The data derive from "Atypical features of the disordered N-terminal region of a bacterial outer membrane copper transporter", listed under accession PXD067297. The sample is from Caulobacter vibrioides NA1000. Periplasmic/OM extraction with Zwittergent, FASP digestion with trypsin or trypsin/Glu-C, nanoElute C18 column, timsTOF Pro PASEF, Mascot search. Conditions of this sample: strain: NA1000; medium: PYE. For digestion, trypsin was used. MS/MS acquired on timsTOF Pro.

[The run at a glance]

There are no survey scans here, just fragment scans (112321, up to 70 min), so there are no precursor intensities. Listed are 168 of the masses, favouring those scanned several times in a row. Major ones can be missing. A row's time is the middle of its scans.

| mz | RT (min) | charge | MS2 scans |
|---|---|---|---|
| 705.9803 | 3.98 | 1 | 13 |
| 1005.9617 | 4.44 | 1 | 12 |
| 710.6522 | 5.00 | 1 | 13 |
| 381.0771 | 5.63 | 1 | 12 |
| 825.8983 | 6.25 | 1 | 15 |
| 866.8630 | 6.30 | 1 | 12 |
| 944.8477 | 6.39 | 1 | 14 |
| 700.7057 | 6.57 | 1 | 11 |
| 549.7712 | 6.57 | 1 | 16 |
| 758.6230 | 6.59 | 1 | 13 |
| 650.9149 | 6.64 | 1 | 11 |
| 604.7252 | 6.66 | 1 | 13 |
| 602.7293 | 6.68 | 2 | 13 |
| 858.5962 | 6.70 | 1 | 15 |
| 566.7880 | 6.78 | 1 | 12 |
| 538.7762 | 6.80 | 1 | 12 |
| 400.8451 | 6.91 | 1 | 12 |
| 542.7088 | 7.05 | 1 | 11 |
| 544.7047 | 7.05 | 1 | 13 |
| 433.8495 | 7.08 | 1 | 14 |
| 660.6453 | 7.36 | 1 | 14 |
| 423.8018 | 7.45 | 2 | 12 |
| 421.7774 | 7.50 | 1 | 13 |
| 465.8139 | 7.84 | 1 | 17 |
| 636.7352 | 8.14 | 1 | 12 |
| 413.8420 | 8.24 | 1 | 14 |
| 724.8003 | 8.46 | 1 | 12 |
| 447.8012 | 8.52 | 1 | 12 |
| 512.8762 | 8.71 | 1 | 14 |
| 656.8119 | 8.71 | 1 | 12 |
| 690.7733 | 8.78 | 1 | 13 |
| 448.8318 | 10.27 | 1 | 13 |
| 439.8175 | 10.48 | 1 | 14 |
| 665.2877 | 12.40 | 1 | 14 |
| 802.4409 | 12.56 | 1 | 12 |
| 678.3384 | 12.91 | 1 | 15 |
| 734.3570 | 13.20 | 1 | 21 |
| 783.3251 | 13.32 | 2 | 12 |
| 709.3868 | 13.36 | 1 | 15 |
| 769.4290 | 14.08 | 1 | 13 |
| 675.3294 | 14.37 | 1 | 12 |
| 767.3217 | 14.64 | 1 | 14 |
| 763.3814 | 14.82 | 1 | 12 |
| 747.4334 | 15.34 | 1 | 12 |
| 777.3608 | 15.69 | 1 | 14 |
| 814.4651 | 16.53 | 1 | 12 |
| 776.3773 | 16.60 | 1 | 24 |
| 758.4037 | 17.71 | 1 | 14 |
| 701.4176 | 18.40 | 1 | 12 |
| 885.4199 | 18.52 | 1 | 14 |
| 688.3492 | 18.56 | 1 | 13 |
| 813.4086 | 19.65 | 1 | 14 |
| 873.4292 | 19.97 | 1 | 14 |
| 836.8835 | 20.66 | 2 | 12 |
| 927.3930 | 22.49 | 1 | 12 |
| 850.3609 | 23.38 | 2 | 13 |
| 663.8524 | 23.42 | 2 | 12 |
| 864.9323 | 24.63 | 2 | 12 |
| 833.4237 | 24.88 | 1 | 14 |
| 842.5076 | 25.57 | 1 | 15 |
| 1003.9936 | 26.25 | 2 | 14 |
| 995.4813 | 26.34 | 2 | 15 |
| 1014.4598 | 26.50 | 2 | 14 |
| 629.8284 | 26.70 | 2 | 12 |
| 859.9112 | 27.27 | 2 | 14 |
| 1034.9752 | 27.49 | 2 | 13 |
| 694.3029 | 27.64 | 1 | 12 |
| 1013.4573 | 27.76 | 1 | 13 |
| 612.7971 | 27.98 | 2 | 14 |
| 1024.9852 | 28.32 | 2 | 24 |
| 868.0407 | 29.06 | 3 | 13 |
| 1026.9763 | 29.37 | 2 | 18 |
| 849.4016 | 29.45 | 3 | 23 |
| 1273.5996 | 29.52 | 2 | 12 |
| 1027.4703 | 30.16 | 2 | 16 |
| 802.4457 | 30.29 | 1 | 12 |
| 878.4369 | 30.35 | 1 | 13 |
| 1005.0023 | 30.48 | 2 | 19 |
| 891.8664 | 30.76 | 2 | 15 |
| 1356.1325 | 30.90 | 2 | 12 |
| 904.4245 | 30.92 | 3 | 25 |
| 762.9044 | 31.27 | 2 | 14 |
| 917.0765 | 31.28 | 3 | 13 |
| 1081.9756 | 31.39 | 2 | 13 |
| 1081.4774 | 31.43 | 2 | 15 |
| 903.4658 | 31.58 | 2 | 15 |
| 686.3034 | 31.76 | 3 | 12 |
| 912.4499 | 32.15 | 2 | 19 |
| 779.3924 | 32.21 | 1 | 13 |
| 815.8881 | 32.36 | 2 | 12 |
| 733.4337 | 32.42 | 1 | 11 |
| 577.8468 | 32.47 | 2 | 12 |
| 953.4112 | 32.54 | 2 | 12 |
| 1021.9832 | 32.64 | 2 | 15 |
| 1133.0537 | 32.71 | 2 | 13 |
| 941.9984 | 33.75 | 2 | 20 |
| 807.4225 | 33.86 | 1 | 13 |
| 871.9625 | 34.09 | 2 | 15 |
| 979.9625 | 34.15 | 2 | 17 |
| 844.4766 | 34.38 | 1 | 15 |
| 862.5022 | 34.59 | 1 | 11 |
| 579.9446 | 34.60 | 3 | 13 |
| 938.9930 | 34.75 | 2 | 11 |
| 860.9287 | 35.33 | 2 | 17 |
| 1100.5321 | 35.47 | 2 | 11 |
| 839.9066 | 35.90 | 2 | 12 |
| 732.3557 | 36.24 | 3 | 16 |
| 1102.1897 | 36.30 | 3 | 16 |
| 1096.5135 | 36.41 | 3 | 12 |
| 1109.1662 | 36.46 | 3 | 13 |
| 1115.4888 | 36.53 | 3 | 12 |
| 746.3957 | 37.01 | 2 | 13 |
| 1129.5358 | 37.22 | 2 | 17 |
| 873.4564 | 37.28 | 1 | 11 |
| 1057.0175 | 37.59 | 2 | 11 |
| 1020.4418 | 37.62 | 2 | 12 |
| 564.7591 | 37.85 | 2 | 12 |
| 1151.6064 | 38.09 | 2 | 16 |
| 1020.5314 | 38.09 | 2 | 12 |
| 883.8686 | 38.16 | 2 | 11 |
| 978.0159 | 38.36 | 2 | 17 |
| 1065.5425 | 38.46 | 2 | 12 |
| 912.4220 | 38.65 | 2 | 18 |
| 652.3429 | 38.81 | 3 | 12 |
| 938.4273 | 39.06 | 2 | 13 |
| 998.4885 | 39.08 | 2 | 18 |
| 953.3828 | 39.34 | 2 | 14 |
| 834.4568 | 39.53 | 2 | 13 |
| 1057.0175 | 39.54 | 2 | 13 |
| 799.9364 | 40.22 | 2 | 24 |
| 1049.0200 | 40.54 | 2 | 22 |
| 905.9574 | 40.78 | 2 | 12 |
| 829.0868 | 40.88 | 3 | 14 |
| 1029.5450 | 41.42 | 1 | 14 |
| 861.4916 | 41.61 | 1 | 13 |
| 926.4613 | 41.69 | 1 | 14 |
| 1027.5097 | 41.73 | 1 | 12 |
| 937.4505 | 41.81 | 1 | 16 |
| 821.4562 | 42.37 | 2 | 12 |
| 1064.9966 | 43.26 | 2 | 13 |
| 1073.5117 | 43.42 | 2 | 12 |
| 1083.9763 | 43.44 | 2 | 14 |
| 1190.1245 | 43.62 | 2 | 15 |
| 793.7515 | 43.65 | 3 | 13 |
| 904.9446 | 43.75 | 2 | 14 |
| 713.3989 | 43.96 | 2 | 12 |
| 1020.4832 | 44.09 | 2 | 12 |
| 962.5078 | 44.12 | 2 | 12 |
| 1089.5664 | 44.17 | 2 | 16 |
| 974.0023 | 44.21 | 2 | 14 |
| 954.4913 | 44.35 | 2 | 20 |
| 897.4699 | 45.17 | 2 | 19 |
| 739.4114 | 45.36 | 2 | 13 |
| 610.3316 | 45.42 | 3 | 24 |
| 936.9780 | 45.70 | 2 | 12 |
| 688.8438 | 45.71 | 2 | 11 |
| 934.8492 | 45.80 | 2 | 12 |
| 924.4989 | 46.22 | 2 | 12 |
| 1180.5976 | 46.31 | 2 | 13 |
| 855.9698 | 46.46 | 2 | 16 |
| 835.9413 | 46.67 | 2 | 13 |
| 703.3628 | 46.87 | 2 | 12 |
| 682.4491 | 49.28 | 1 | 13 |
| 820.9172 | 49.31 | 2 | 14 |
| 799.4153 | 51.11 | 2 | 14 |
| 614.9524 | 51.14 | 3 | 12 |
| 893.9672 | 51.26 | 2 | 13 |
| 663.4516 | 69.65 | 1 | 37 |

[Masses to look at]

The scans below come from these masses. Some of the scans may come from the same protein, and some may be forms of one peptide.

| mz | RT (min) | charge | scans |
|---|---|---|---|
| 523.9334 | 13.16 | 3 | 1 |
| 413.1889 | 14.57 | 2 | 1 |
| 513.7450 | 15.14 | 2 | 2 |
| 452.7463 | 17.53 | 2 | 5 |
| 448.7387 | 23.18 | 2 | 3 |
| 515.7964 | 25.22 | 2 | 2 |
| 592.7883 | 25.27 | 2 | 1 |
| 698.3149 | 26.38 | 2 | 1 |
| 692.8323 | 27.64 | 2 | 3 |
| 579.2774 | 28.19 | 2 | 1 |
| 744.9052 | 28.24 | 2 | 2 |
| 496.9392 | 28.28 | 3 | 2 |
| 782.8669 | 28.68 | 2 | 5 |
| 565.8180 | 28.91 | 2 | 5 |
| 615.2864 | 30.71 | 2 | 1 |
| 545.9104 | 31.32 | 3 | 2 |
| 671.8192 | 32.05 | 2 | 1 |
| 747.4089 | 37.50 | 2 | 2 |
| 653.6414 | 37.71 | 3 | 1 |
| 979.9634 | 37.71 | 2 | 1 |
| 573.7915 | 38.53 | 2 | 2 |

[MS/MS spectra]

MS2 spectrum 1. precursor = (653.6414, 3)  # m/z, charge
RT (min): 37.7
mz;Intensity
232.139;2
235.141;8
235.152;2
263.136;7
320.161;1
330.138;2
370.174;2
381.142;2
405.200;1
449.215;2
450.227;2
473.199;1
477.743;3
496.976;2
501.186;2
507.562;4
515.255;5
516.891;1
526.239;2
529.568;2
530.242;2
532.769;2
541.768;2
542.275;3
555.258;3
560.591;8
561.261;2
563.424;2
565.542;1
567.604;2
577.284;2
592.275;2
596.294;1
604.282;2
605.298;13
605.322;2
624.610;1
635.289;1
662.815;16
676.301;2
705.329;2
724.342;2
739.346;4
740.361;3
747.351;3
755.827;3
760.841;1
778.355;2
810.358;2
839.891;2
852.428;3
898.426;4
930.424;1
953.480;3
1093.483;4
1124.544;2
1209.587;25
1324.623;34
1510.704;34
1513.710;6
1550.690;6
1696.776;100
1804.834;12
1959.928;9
Putative peptide: YVWWDGAQTLHSPADGR [99%]
Protein: TonB-dependent receptor (CCNA_01859, A0A0H3C8C8)
Ion assignments: 232.139 y2, 235.141 a2, 263.136 b2, 330.138 y3-17, 370.174 y7^2+, 449.215 b3, 515.255 y5, 532.769 y10-17^2+, 596.294 y12-18^2+, 605.298 y12^2+, 635.289 b4, 662.815 y13^2+, 739.346 y7, 747.351 y14-17^2+, 839.891 y15-18^2+, 852.428 y8, 898.426 y16^2+, 953.480 y9, 1209.587 y12, 1324.623 y13, 1510.704 y14, 1696.776 y15

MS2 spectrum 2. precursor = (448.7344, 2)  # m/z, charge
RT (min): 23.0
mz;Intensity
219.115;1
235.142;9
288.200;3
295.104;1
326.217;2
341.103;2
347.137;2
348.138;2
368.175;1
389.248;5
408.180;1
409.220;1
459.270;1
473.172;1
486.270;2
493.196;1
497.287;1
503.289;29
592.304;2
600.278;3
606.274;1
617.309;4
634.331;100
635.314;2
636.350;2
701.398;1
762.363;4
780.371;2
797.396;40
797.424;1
Putative peptide: VYMNTLR [99%]
Protein: TonB-dependent receptor (CCNA_01859, A0A0H3C8C8)
Ion assignments: 235.142 a2, 288.200 y2, 347.137 int. MNT, 389.248 y3, 486.270 y4-17, 503.289 y4, 617.309 y5-17, 634.331 y5, 780.371 y6-17, 797.396 y6

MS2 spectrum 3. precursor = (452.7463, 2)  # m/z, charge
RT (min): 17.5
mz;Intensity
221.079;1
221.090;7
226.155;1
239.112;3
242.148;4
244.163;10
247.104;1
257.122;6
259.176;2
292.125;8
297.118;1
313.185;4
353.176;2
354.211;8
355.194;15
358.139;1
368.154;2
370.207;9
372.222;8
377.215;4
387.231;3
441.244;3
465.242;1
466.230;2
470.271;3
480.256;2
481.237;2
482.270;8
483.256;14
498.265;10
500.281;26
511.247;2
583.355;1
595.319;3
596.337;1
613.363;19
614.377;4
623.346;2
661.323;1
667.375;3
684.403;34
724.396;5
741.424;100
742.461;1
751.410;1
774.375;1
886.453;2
Putative peptide: YGAIQQPK [99%]
Protein: TonB-dependent receptor (CCNA_01859, A0A0H3C8C8)
Ion assignments: 221.090 b2, 226.155 y2-18, 242.148 int. IQ, 244.163 y2, 257.122 int. QQ, 292.125 b3, 313.185 int. AIQ, 354.211 y3-18, 355.194 y3-17, 370.207 int. IQQ, 372.222 y3, 441.244 int. AIQQ, 482.270 y4-18, 483.256 y4-17, 500.281 y4, 596.337 y5-17, 613.363 y5, 661.323 b6, 667.375 y6-17, 684.403 y6, 724.396 y7-17, 741.424 y7

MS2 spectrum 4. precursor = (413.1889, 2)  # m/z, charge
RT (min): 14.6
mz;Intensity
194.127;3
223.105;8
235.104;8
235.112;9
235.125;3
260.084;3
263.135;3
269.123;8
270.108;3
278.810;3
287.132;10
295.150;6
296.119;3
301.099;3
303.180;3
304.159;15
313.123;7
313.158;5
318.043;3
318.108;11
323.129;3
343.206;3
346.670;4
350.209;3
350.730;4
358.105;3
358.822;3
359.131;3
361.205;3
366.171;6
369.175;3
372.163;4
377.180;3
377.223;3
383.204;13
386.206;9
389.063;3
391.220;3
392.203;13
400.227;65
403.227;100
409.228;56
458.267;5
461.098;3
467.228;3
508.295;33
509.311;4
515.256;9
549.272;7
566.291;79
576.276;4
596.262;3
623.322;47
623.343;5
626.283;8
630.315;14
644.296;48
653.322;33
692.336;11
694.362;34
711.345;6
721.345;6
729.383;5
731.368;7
Putative peptide: DGSYVER [90%]
Protein: Elongation factor P (efp, B8H1A0)
Ion assignments: 260.084 b3, 287.132 y2-17, 304.159 y2, 346.670 y6-18^2+, 386.206 y3-17, 403.227 y3, 549.272 y4-17, 566.291 y4, 653.322 y5, 692.336 y6-18

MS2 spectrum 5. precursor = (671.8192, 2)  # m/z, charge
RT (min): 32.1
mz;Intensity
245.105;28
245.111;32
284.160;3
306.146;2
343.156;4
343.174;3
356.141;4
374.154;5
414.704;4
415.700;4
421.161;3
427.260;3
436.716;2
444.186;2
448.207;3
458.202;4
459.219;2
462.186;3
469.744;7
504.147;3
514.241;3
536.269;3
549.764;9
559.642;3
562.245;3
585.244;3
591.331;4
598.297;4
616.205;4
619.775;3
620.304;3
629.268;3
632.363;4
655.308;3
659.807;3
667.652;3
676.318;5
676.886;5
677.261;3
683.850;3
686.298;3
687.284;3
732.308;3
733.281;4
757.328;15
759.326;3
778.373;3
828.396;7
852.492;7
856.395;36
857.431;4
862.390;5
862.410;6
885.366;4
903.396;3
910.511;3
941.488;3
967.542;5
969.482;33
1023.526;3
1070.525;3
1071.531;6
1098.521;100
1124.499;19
Putative peptide: GERDPMAVIEPE [99%]
Protein: DUF4167 domain-containing protein (CCNA_00920, A0A0H3C6N5)
Ion assignments: 245.111 y2, 343.174 b3, 356.141 y3-18, 374.154 y3, 458.202 b4, 549.764 b10^2+, 598.297 b11^2+, 686.298 b6, 757.328 b7, 828.396 a8, 856.395 b8, 941.488 a9, 969.482 b9, 1070.525 a10, 1098.521 b10

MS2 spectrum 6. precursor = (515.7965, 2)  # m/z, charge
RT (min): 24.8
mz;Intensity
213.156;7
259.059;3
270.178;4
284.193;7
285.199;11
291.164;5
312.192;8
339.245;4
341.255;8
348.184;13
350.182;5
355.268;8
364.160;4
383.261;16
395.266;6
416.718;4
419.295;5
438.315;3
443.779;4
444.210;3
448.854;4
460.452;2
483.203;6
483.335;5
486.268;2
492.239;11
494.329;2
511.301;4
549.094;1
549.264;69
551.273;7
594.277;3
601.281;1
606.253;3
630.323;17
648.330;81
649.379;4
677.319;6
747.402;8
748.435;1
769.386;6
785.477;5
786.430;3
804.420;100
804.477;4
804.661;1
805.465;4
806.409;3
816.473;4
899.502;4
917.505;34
Putative peptide: ILGVVGGSGSGK [99%]
Protein: ABC transporter ATP-binding protein (CCNA_02404, A0A0H3C8Z9)
Ion assignments: 270.178 int. LGV, 284.193 b3, 291.164 y3, 348.184 y4, 355.268 a4, 383.261 b4, 492.239 y6, 549.264 y7, 630.323 y8-18, 648.330 y8, 747.402 y9, 804.420 y10, 899.502 y11-18, 917.505 y11

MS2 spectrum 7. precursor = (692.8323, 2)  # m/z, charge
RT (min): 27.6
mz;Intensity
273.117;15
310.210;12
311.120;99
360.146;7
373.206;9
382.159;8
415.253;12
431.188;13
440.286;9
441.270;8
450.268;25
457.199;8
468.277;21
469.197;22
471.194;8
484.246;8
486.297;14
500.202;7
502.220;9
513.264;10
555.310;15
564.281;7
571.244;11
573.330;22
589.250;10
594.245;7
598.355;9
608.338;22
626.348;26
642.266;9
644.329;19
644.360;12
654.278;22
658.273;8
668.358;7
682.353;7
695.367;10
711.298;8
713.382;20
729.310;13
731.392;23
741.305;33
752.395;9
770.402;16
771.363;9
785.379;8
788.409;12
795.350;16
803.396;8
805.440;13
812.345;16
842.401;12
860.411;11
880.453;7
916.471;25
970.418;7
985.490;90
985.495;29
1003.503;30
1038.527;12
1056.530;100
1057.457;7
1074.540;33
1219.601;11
Putative peptide: LTLSASASGQSAYE [99%]
Protein: TonB-dependent receptor (CCNA_01859, A0A0H3C8C8)
Ion assignments: 273.117 int. SGQ, 310.210 b3-18, 311.120 y2, 373.206 int. TLSA, 382.159 y3, 415.253 b4, 468.277 b5-18, 469.197 y4, 486.297 b5, 555.310 b6-18, 573.330 b6, 626.348 b7-18, 644.360 b7, 654.278 y6, 713.382 b8-18, 731.392 b8, 741.305 y7, 770.402 b9-18, 788.409 b9, 812.345 y8, 916.471 b10, 970.418 y10, 985.495 b11-18, 1003.503 b11, 1056.530 b12-18, 1057.457 y11, 1074.540 b12, 1219.601 b13-18

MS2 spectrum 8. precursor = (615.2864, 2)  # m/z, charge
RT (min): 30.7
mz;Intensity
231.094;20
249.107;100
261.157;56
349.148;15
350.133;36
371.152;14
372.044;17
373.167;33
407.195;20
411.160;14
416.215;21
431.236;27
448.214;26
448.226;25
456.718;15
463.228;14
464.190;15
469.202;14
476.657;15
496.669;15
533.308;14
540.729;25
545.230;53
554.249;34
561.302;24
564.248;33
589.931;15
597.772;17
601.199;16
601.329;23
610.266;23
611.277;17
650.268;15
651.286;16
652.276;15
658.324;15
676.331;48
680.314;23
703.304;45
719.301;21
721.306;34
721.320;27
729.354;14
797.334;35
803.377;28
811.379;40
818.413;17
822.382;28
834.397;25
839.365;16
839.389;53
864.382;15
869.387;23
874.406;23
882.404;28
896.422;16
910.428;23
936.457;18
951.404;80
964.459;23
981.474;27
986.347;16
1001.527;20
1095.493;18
Putative peptide: IFSGGVDYAATE [99%]
Protein: TonB-dependent receptor (CCNA_01859, A0A0H3C8C8)
Ion assignments: 231.094 y2-18, 249.107 y2, 261.157 b2, 349.148 int. FSGG, 350.133 int. DYA, 373.167 y4-18, 407.195 int. YAAT, 533.308 a6, 554.249 y5, 561.302 b6, 658.324 b7-18, 676.331 b7, 839.389 b8, 864.382 y9-18, 910.428 b9, 951.404 y10-18, 981.474 b10

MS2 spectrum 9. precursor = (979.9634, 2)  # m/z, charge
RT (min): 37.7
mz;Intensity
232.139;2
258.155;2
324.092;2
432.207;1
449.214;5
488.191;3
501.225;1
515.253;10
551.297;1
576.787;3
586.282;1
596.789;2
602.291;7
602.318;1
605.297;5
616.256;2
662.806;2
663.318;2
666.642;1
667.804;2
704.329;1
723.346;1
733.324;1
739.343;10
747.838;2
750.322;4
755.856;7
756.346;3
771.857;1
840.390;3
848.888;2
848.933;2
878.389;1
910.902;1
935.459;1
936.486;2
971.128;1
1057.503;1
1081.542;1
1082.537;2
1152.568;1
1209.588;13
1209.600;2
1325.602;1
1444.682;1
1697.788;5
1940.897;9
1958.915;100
Same neutral mass as scan 1, at another charge and at about the same time. Shared peaks include scan 1's b3, y2, y5, y7, y12, y12^2+ and y13^2+.
Putative peptide: YVWWDGAQTLHSPADGR [98%]
Protein: TonB-dependent receptor (CCNA_01859, A0A0H3C8C8)
Ion assignments: 232.139 y2, 449.214 b3, 488.191 int. WWD, 515.253 y5, 576.787 y11^2+, 596.789 y12-17^2+, 602.291 y6, 605.297 y12^2+, 662.806 y13^2+, 739.343 y7, 750.322 b5, 755.856 y14^2+, 840.390 y15-17^2+, 848.888 y15^2+, 878.389 b7, 935.459 y9-18, 1081.542 y10, 1152.568 y11, 1209.600 y12

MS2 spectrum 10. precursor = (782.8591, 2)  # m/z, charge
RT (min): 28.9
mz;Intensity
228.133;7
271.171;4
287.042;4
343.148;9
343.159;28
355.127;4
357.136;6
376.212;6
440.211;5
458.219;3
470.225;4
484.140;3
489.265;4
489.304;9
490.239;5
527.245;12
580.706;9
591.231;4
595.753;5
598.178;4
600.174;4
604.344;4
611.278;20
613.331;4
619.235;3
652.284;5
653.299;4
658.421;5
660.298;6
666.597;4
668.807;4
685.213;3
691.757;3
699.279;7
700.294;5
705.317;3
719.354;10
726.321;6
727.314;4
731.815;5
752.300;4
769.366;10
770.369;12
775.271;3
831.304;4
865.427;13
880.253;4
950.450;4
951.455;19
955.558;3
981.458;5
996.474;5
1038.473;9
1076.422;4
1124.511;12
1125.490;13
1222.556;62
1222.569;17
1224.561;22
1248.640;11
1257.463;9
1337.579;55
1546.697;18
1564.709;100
Putative peptide: LNDPSGDFDN[+0.9840]LGATK [95%]
Protein: TonB-dependent receptor (CCNA_01859, A0A0H3C8C8)
Ion assignments: 228.133 b2, 343.159 b3, 357.136 int. DPSG, 376.212 y4, 440.211 b4, 489.304 y5, 527.245 b5, 619.235 int. PSGDFD, 660.298 y13-18^2+, 719.354 y7, 726.321 y14^2+, 981.458 y9, 1038.473 y10, 1076.422 b10, 1125.490 y11, 1222.556 y12, 1337.579 y13, 1564.709 precursor

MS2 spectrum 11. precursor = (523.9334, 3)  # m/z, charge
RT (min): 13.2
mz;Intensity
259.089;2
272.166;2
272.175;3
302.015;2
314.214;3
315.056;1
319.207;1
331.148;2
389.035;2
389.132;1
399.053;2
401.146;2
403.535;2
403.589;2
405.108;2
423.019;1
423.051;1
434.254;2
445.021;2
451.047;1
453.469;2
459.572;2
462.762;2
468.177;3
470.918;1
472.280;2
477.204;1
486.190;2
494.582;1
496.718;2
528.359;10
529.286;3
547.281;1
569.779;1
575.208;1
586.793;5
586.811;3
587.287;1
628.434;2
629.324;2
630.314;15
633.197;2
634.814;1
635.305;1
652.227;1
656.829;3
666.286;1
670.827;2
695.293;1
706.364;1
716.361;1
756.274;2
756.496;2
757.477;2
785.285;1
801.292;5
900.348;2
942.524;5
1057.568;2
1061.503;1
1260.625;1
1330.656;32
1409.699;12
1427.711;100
Putative peptide: AAPASDDGEEVKKPR [99%]
Protein: DUF4167 domain-containing protein (CCNA_00920, A0A0H3C6N5)
Ion assignments: 259.089 int. EE, 272.175 y2, 314.214 y5^2+, 389.132 int. ASDD, 434.254 y7-18^2+, 462.762 y8-18^2+, 528.359 y4, 529.286 y9^2+, 586.793 y10^2+, 630.314 y11^2+, 656.829 y12-18^2+, 942.524 y8, 1057.568 y9, 1330.656 y12, 1409.699 y13-18, 1427.711 y13

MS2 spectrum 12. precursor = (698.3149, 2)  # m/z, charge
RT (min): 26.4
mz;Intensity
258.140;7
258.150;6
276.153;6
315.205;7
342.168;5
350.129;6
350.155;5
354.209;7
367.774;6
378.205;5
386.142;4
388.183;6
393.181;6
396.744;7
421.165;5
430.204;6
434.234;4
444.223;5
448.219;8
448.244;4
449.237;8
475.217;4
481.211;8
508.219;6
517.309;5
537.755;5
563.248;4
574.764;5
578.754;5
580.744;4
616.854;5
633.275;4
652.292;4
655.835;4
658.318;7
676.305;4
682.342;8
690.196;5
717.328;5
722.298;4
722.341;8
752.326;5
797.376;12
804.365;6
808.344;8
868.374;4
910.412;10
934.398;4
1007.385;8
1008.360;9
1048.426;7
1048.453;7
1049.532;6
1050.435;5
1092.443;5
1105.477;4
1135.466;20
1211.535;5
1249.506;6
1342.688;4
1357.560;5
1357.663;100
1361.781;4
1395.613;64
Putative peptide: IFSGGVDYAATEK and a potassium ion in place of a proton (+37.956 Da), position not fixed by the fragments [40%]; alternatively another sequence or form [60%]
Protein: TonB-dependent receptor (CCNA_01859, A0A0H3C8C8), if the peptide is right
Ion assignments: 258.150 y2-18, 276.153 y2, 444.223 b5-18, 448.244 y4, 682.342 y6, 934.398 y8, 1048.426 y10, 1135.466 y11, 1249.506 b12, 1395.613 precursor

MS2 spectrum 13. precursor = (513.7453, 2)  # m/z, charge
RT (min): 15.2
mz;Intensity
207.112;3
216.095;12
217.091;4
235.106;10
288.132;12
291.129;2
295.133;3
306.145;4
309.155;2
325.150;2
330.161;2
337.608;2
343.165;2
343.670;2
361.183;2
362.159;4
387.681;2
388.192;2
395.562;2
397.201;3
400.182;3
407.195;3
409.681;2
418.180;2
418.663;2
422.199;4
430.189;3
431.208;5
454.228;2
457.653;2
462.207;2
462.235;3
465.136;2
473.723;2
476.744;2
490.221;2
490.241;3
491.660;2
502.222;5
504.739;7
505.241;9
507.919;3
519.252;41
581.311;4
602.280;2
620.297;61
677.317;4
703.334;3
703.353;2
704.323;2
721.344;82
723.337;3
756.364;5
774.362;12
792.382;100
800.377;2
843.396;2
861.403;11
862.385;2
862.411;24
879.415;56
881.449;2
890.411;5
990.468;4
Putative peptide: FSATTSQQ[+0.9840]R [75%]; alternatively FSATTSQ[+0.9840]QR [20%]
Protein: TonB-dependent receptor (CCNA_01859, A0A0H3C8C8)
Ion assignments (first sequence): 207.112 a2, 235.106 b2, 288.132 b3-18, 306.145 b3, 361.183 y6^2+, 407.195 b4, 431.208 y8-18^2+, 490.221 b5-18, 502.222 y4-17, 504.739 precursor-18^2+, 505.241 precursor-17^2+, 519.252 y4, 602.280 y5-18, 620.297 y5, 703.334 y6-18, 704.323 y6-17, 721.344 y6, 723.337 b7, 774.362 y7-18, 792.382 y7, 861.403 y8-18, 862.385 y8-17, 879.415 y8

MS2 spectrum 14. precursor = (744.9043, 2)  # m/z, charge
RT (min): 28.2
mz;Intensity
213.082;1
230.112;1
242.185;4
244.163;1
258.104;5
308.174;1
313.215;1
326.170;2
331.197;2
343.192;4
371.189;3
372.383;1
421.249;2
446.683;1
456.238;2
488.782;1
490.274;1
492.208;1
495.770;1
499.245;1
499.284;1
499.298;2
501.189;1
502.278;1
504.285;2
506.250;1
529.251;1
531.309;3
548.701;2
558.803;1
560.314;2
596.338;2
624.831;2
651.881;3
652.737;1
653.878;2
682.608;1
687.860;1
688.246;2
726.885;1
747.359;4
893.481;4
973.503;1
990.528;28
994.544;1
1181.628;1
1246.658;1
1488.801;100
Putative peptide: ADALKPTFNSLSPK [99%]
Protein: Sodium export permease protein (CCNA_03407, A0A0H3CBI4)
Ion assignments: 230.112 a3, 244.163 y2, 258.104 b3, 331.197 y3, 371.189 b4, 495.770 y9^2+, 499.284 b5, 531.309 y5, 596.338 b6, 651.881 y12^2+, 893.481 y8, 973.503 y9-17, 990.528 y9, 1488.801 precursor

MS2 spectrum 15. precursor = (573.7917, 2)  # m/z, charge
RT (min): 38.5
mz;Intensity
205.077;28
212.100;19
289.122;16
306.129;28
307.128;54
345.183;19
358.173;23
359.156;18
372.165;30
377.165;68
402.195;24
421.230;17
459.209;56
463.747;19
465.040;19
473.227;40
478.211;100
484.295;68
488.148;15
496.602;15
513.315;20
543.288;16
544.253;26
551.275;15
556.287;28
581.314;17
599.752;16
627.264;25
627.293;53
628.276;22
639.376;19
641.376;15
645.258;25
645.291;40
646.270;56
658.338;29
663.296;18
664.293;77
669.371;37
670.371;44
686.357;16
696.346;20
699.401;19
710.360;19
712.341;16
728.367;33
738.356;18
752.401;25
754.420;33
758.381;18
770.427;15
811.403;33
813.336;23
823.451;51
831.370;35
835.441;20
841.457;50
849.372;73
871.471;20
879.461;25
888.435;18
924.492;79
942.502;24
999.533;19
Putative peptide: LAIWGQTATGE [99%]
Protein: TonB-dependent receptor (CCNA_01859, A0A0H3C8C8)
Ion assignments: 306.129 y3, 358.173 int. GQTA, 359.156 y4-18, 372.165 int. WGQ, 377.165 y4, 402.195 int. QTAT, 478.211 y5, 484.295 b4, 641.376 a6, 645.291 y7-18, 646.270 y7-17, 663.296 y7, 669.371 b6, 752.401 b7-18, 770.427 b7, 823.451 b8-18, 831.370 y8-18, 841.457 b8, 849.372 y8, 924.492 b9-18, 942.502 b9, 999.533 b10

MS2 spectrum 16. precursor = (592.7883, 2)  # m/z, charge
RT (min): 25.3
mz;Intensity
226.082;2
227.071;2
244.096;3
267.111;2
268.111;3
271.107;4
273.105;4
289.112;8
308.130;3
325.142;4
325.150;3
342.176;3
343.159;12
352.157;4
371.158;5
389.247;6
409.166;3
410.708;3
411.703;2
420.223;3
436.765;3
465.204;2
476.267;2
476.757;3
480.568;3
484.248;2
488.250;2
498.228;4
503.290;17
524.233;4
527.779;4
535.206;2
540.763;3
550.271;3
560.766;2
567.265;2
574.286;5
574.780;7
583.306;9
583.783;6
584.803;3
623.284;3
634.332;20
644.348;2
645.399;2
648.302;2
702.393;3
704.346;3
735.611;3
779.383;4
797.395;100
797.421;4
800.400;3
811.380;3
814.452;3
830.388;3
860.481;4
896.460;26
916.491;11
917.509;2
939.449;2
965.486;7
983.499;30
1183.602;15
Against scan 2, the neutral mass is about 288.11 Da heavier. Recurring here: that scan's y3, y4, y5 and y6.
Putative peptide: SNSVYMNTLR [99%]
Protein: TonB-dependent receptor (CCNA_01859, A0A0H3C8C8)
Ion assignments: 271.107 b3-18, 289.112 b3, 371.158 b4-17, 389.247 y3, 503.290 y4, 540.763 y9-17^2+, 583.783 precursor-18^2+, 634.332 y5, 779.383 y6-18, 797.395 y6, 896.460 y7, 965.486 y8-18, 983.499 y8

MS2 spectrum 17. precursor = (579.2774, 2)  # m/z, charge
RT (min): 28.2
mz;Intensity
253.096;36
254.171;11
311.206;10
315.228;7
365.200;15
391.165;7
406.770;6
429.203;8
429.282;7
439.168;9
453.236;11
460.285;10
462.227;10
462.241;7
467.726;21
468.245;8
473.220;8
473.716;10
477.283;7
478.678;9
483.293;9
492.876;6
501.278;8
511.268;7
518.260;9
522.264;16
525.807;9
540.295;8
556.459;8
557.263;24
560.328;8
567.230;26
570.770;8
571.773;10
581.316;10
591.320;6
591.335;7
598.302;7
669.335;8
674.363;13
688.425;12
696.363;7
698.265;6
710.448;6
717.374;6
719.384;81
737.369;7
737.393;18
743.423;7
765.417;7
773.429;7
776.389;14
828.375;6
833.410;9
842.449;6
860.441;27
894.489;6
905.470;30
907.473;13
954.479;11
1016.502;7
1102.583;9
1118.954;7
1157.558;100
Putative peptide: DHWGAMTALR [35%]; alternatively another sequence or form [65%]
Protein: TonB-dependent receptor (CCNA_01859, A0A0H3C8C8), if the peptide is right
Ion assignments: 253.096 b2, 391.165 b7-18^2+, 439.168 b3, 453.236 y8^2+, 460.285 y4, 567.230 b5, 570.770 precursor-17^2+, 591.335 y5, 698.265 b6, 719.384 y7, 905.470 y8, 1157.558 precursor

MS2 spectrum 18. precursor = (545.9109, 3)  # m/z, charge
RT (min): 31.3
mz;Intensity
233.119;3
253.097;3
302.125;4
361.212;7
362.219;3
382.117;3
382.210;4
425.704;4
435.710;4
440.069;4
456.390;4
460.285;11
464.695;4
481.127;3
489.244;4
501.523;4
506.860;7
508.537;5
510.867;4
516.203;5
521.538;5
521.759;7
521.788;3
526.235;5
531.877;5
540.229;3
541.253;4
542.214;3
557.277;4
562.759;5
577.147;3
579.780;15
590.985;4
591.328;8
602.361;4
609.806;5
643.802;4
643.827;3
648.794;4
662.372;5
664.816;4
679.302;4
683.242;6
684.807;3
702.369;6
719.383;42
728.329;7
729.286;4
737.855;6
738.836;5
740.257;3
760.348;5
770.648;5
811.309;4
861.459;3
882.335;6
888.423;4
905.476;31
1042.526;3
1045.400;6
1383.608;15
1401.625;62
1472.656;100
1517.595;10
Putative peptide: YADEDHWGAMTALR [99%]
Protein: TonB-dependent receptor (CCNA_01859, A0A0H3C8C8)
Ion assignments: 460.285 y4, 521.759 y9^2+, 540.229 precursor-17^3+, 591.328 y5, 643.802 y11^2+, 662.372 y6, 702.369 y7-17, 719.383 y7, 728.329 y13-17^2+, 888.423 y8-17, 905.476 y8, 1042.526 y9, 1045.400 b9, 1383.608 y12-18, 1401.625 y12, 1472.656 y13

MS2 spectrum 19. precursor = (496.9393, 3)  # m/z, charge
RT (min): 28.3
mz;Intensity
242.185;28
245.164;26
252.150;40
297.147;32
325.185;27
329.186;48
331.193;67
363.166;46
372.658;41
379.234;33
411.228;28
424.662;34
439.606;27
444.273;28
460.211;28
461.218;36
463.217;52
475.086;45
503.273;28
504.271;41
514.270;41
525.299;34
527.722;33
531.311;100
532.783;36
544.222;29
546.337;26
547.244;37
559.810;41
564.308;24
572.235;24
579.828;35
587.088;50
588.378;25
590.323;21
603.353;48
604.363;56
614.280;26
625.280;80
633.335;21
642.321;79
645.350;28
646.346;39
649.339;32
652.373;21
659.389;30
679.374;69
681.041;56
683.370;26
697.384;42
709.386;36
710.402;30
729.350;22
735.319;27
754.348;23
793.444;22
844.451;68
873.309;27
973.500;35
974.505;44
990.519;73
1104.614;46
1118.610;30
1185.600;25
The same neutral mass as scan 14, at another charge and at about the same time. Recurring here: that scan's y3, y5 and y9.
Putative peptide: ADALKPTFNSLSPK [99%]
Protein: Sodium export permease protein (CCNA_03407, A0A0H3CBI4)
Ion assignments: 331.193 y3, 363.166 int. TFN, 444.273 y4, 531.311 y5, 547.244 int. PTFNS, 559.810 y10^2+, 645.350 y6, 679.374 b7-18, 697.384 b7, 709.386 y13^2+, 844.451 b8, 973.500 y9-17, 990.519 y9, 1118.610 y10

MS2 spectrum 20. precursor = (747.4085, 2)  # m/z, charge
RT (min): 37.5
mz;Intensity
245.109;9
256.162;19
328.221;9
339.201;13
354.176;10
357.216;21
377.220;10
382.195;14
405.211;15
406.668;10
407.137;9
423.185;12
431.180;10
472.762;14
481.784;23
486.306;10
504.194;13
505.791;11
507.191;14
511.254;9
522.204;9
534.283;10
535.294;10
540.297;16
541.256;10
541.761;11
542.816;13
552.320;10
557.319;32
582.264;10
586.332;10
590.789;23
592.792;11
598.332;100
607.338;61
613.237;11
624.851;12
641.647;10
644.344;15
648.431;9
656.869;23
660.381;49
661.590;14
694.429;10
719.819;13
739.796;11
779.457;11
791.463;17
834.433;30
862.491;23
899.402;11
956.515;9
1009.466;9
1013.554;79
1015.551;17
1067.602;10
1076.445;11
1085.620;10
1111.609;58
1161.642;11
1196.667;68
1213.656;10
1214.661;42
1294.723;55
Putative peptide: FSVAVRPAQGVTVY [99%]
Protein: TonB-dependent receptor (CCNA_01859, A0A0H3C8C8)
Ion assignments: 354.176 int. PAQG, 382.195 y3, 405.211 b4, 598.332 b12-18^2+, 607.338 b12^2+, 656.869 b13^2+, 660.381 b6, 834.433 y8, 1013.554 b10, 1213.656 b12, 1294.723 b13-18

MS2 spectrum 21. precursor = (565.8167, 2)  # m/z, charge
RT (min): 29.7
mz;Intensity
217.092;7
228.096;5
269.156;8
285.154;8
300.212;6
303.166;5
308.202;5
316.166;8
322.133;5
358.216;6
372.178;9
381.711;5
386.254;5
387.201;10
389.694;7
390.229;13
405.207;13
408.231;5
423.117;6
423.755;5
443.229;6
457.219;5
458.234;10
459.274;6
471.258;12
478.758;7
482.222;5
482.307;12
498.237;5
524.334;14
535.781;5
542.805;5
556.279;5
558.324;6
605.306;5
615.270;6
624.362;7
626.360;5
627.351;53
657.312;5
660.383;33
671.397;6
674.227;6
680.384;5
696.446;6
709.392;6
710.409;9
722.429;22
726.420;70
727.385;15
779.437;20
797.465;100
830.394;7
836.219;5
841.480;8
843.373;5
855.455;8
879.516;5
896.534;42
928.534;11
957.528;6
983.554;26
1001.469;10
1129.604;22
Compared with scan 20, the neutral mass is about 363.18 Da lighter. Shared peaks include that scan's b4 and b6. Shifted by that mass: scan 20's y8 to 471.258 (y5 here).
Putative peptide: FSVAVRPAQGV [99%]
Protein: TonB-dependent receptor (CCNA_01859, A0A0H3C8C8)
Ion assignments: 285.154 y3-18, 303.166 y3, 316.166 b3-18, 387.201 b4-18, 405.207 b4, 471.258 y5, 627.351 y6, 660.383 b6, 709.392 y7-17, 726.420 y7, 797.465 y8, 879.516 y9-17, 896.534 y9, 983.554 y10

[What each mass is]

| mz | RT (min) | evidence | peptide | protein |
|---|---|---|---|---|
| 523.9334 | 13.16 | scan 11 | AAPASDDGEEVKKPR | DUF4167 domain-containing protein (A0A0H3C6N5) |
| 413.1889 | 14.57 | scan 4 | DGSYVER | efp |
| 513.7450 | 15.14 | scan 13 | FSATTSQQ[+0.9840]R (site uncertain) | TonB-dependent receptor (A0A0H3C8C8) |
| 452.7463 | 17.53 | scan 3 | YGAIQQPK | TonB-dependent receptor (A0A0H3C8C8) |
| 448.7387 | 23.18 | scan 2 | VYMNTLR | TonB-dependent receptor (A0A0H3C8C8) |
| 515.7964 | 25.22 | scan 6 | ILGVVGGSGSGK | ABC transporter ATP-binding protein (A0A0H3C8Z9) |
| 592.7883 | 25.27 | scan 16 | SNSVYMNTLR | TonB-dependent receptor (A0A0H3C8C8) |
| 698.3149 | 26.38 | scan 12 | IFSGGVDYAATEK and a potassium ion in place of a proton (+37.956 Da), position not fixed by the fragments (only a guess) | TonB-dependent receptor (A0A0H3C8C8), if the peptide is right |
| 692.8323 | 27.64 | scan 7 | LTLSASASGQSAYE | TonB-dependent receptor (A0A0H3C8C8) |
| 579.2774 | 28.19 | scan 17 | DHWGAMTALR (only a guess) | TonB-dependent receptor (A0A0H3C8C8), if the peptide is right |
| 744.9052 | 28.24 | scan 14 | ADALKPTFNSLSPK | Sodium export permease protein (A0A0H3CBI4) |
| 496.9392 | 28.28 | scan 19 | ADALKPTFNSLSPK | Sodium export permease protein (A0A0H3CBI4) |
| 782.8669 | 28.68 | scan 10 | LNDPSGDFDN[+0.9840]LGATK | TonB-dependent receptor (A0A0H3C8C8) |
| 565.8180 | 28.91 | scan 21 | FSVAVRPAQGV | TonB-dependent receptor (A0A0H3C8C8) |
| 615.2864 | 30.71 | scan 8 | IFSGGVDYAATE | TonB-dependent receptor (A0A0H3C8C8) |
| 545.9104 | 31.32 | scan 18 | YADEDHWGAMTALR | TonB-dependent receptor (A0A0H3C8C8) |
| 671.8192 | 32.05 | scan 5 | GERDPMAVIEPE | DUF4167 domain-containing protein (A0A0H3C6N5) |
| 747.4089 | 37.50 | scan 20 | FSVAVRPAQGVTVY | TonB-dependent receptor (A0A0H3C8C8) |
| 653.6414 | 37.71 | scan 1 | YVWWDGAQTLHSPADGR | TonB-dependent receptor (A0A0H3C8C8) |
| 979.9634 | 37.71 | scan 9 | YVWWDGAQTLHSPADGR | TonB-dependent receptor (A0A0H3C8C8) |
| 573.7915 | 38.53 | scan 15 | LAIWGQTATGE | TonB-dependent receptor (A0A0H3C8C8) |

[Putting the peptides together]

- Scans 1, 2, 3, 7, 8, 9, 10, 13, 15, 16, 18, 20 and 21: 12 peptides of TonB-dependent receptor (CCNA_01859, A0A0H3C8C8). These scans cover residues 299-308, 315-323, 325-338, 431-452, 501-511, 516-530, 581-592, 594-607 and 651-667 of its 677 residues. Scans 12 and 17 may belong here too.
- Scans 5 and 11: 2 peptides of DUF4167 domain-containing protein (CCNA_00920, A0A0H3C6N5). These scans cover residues 272-283 and 333-347 of its 370 residues.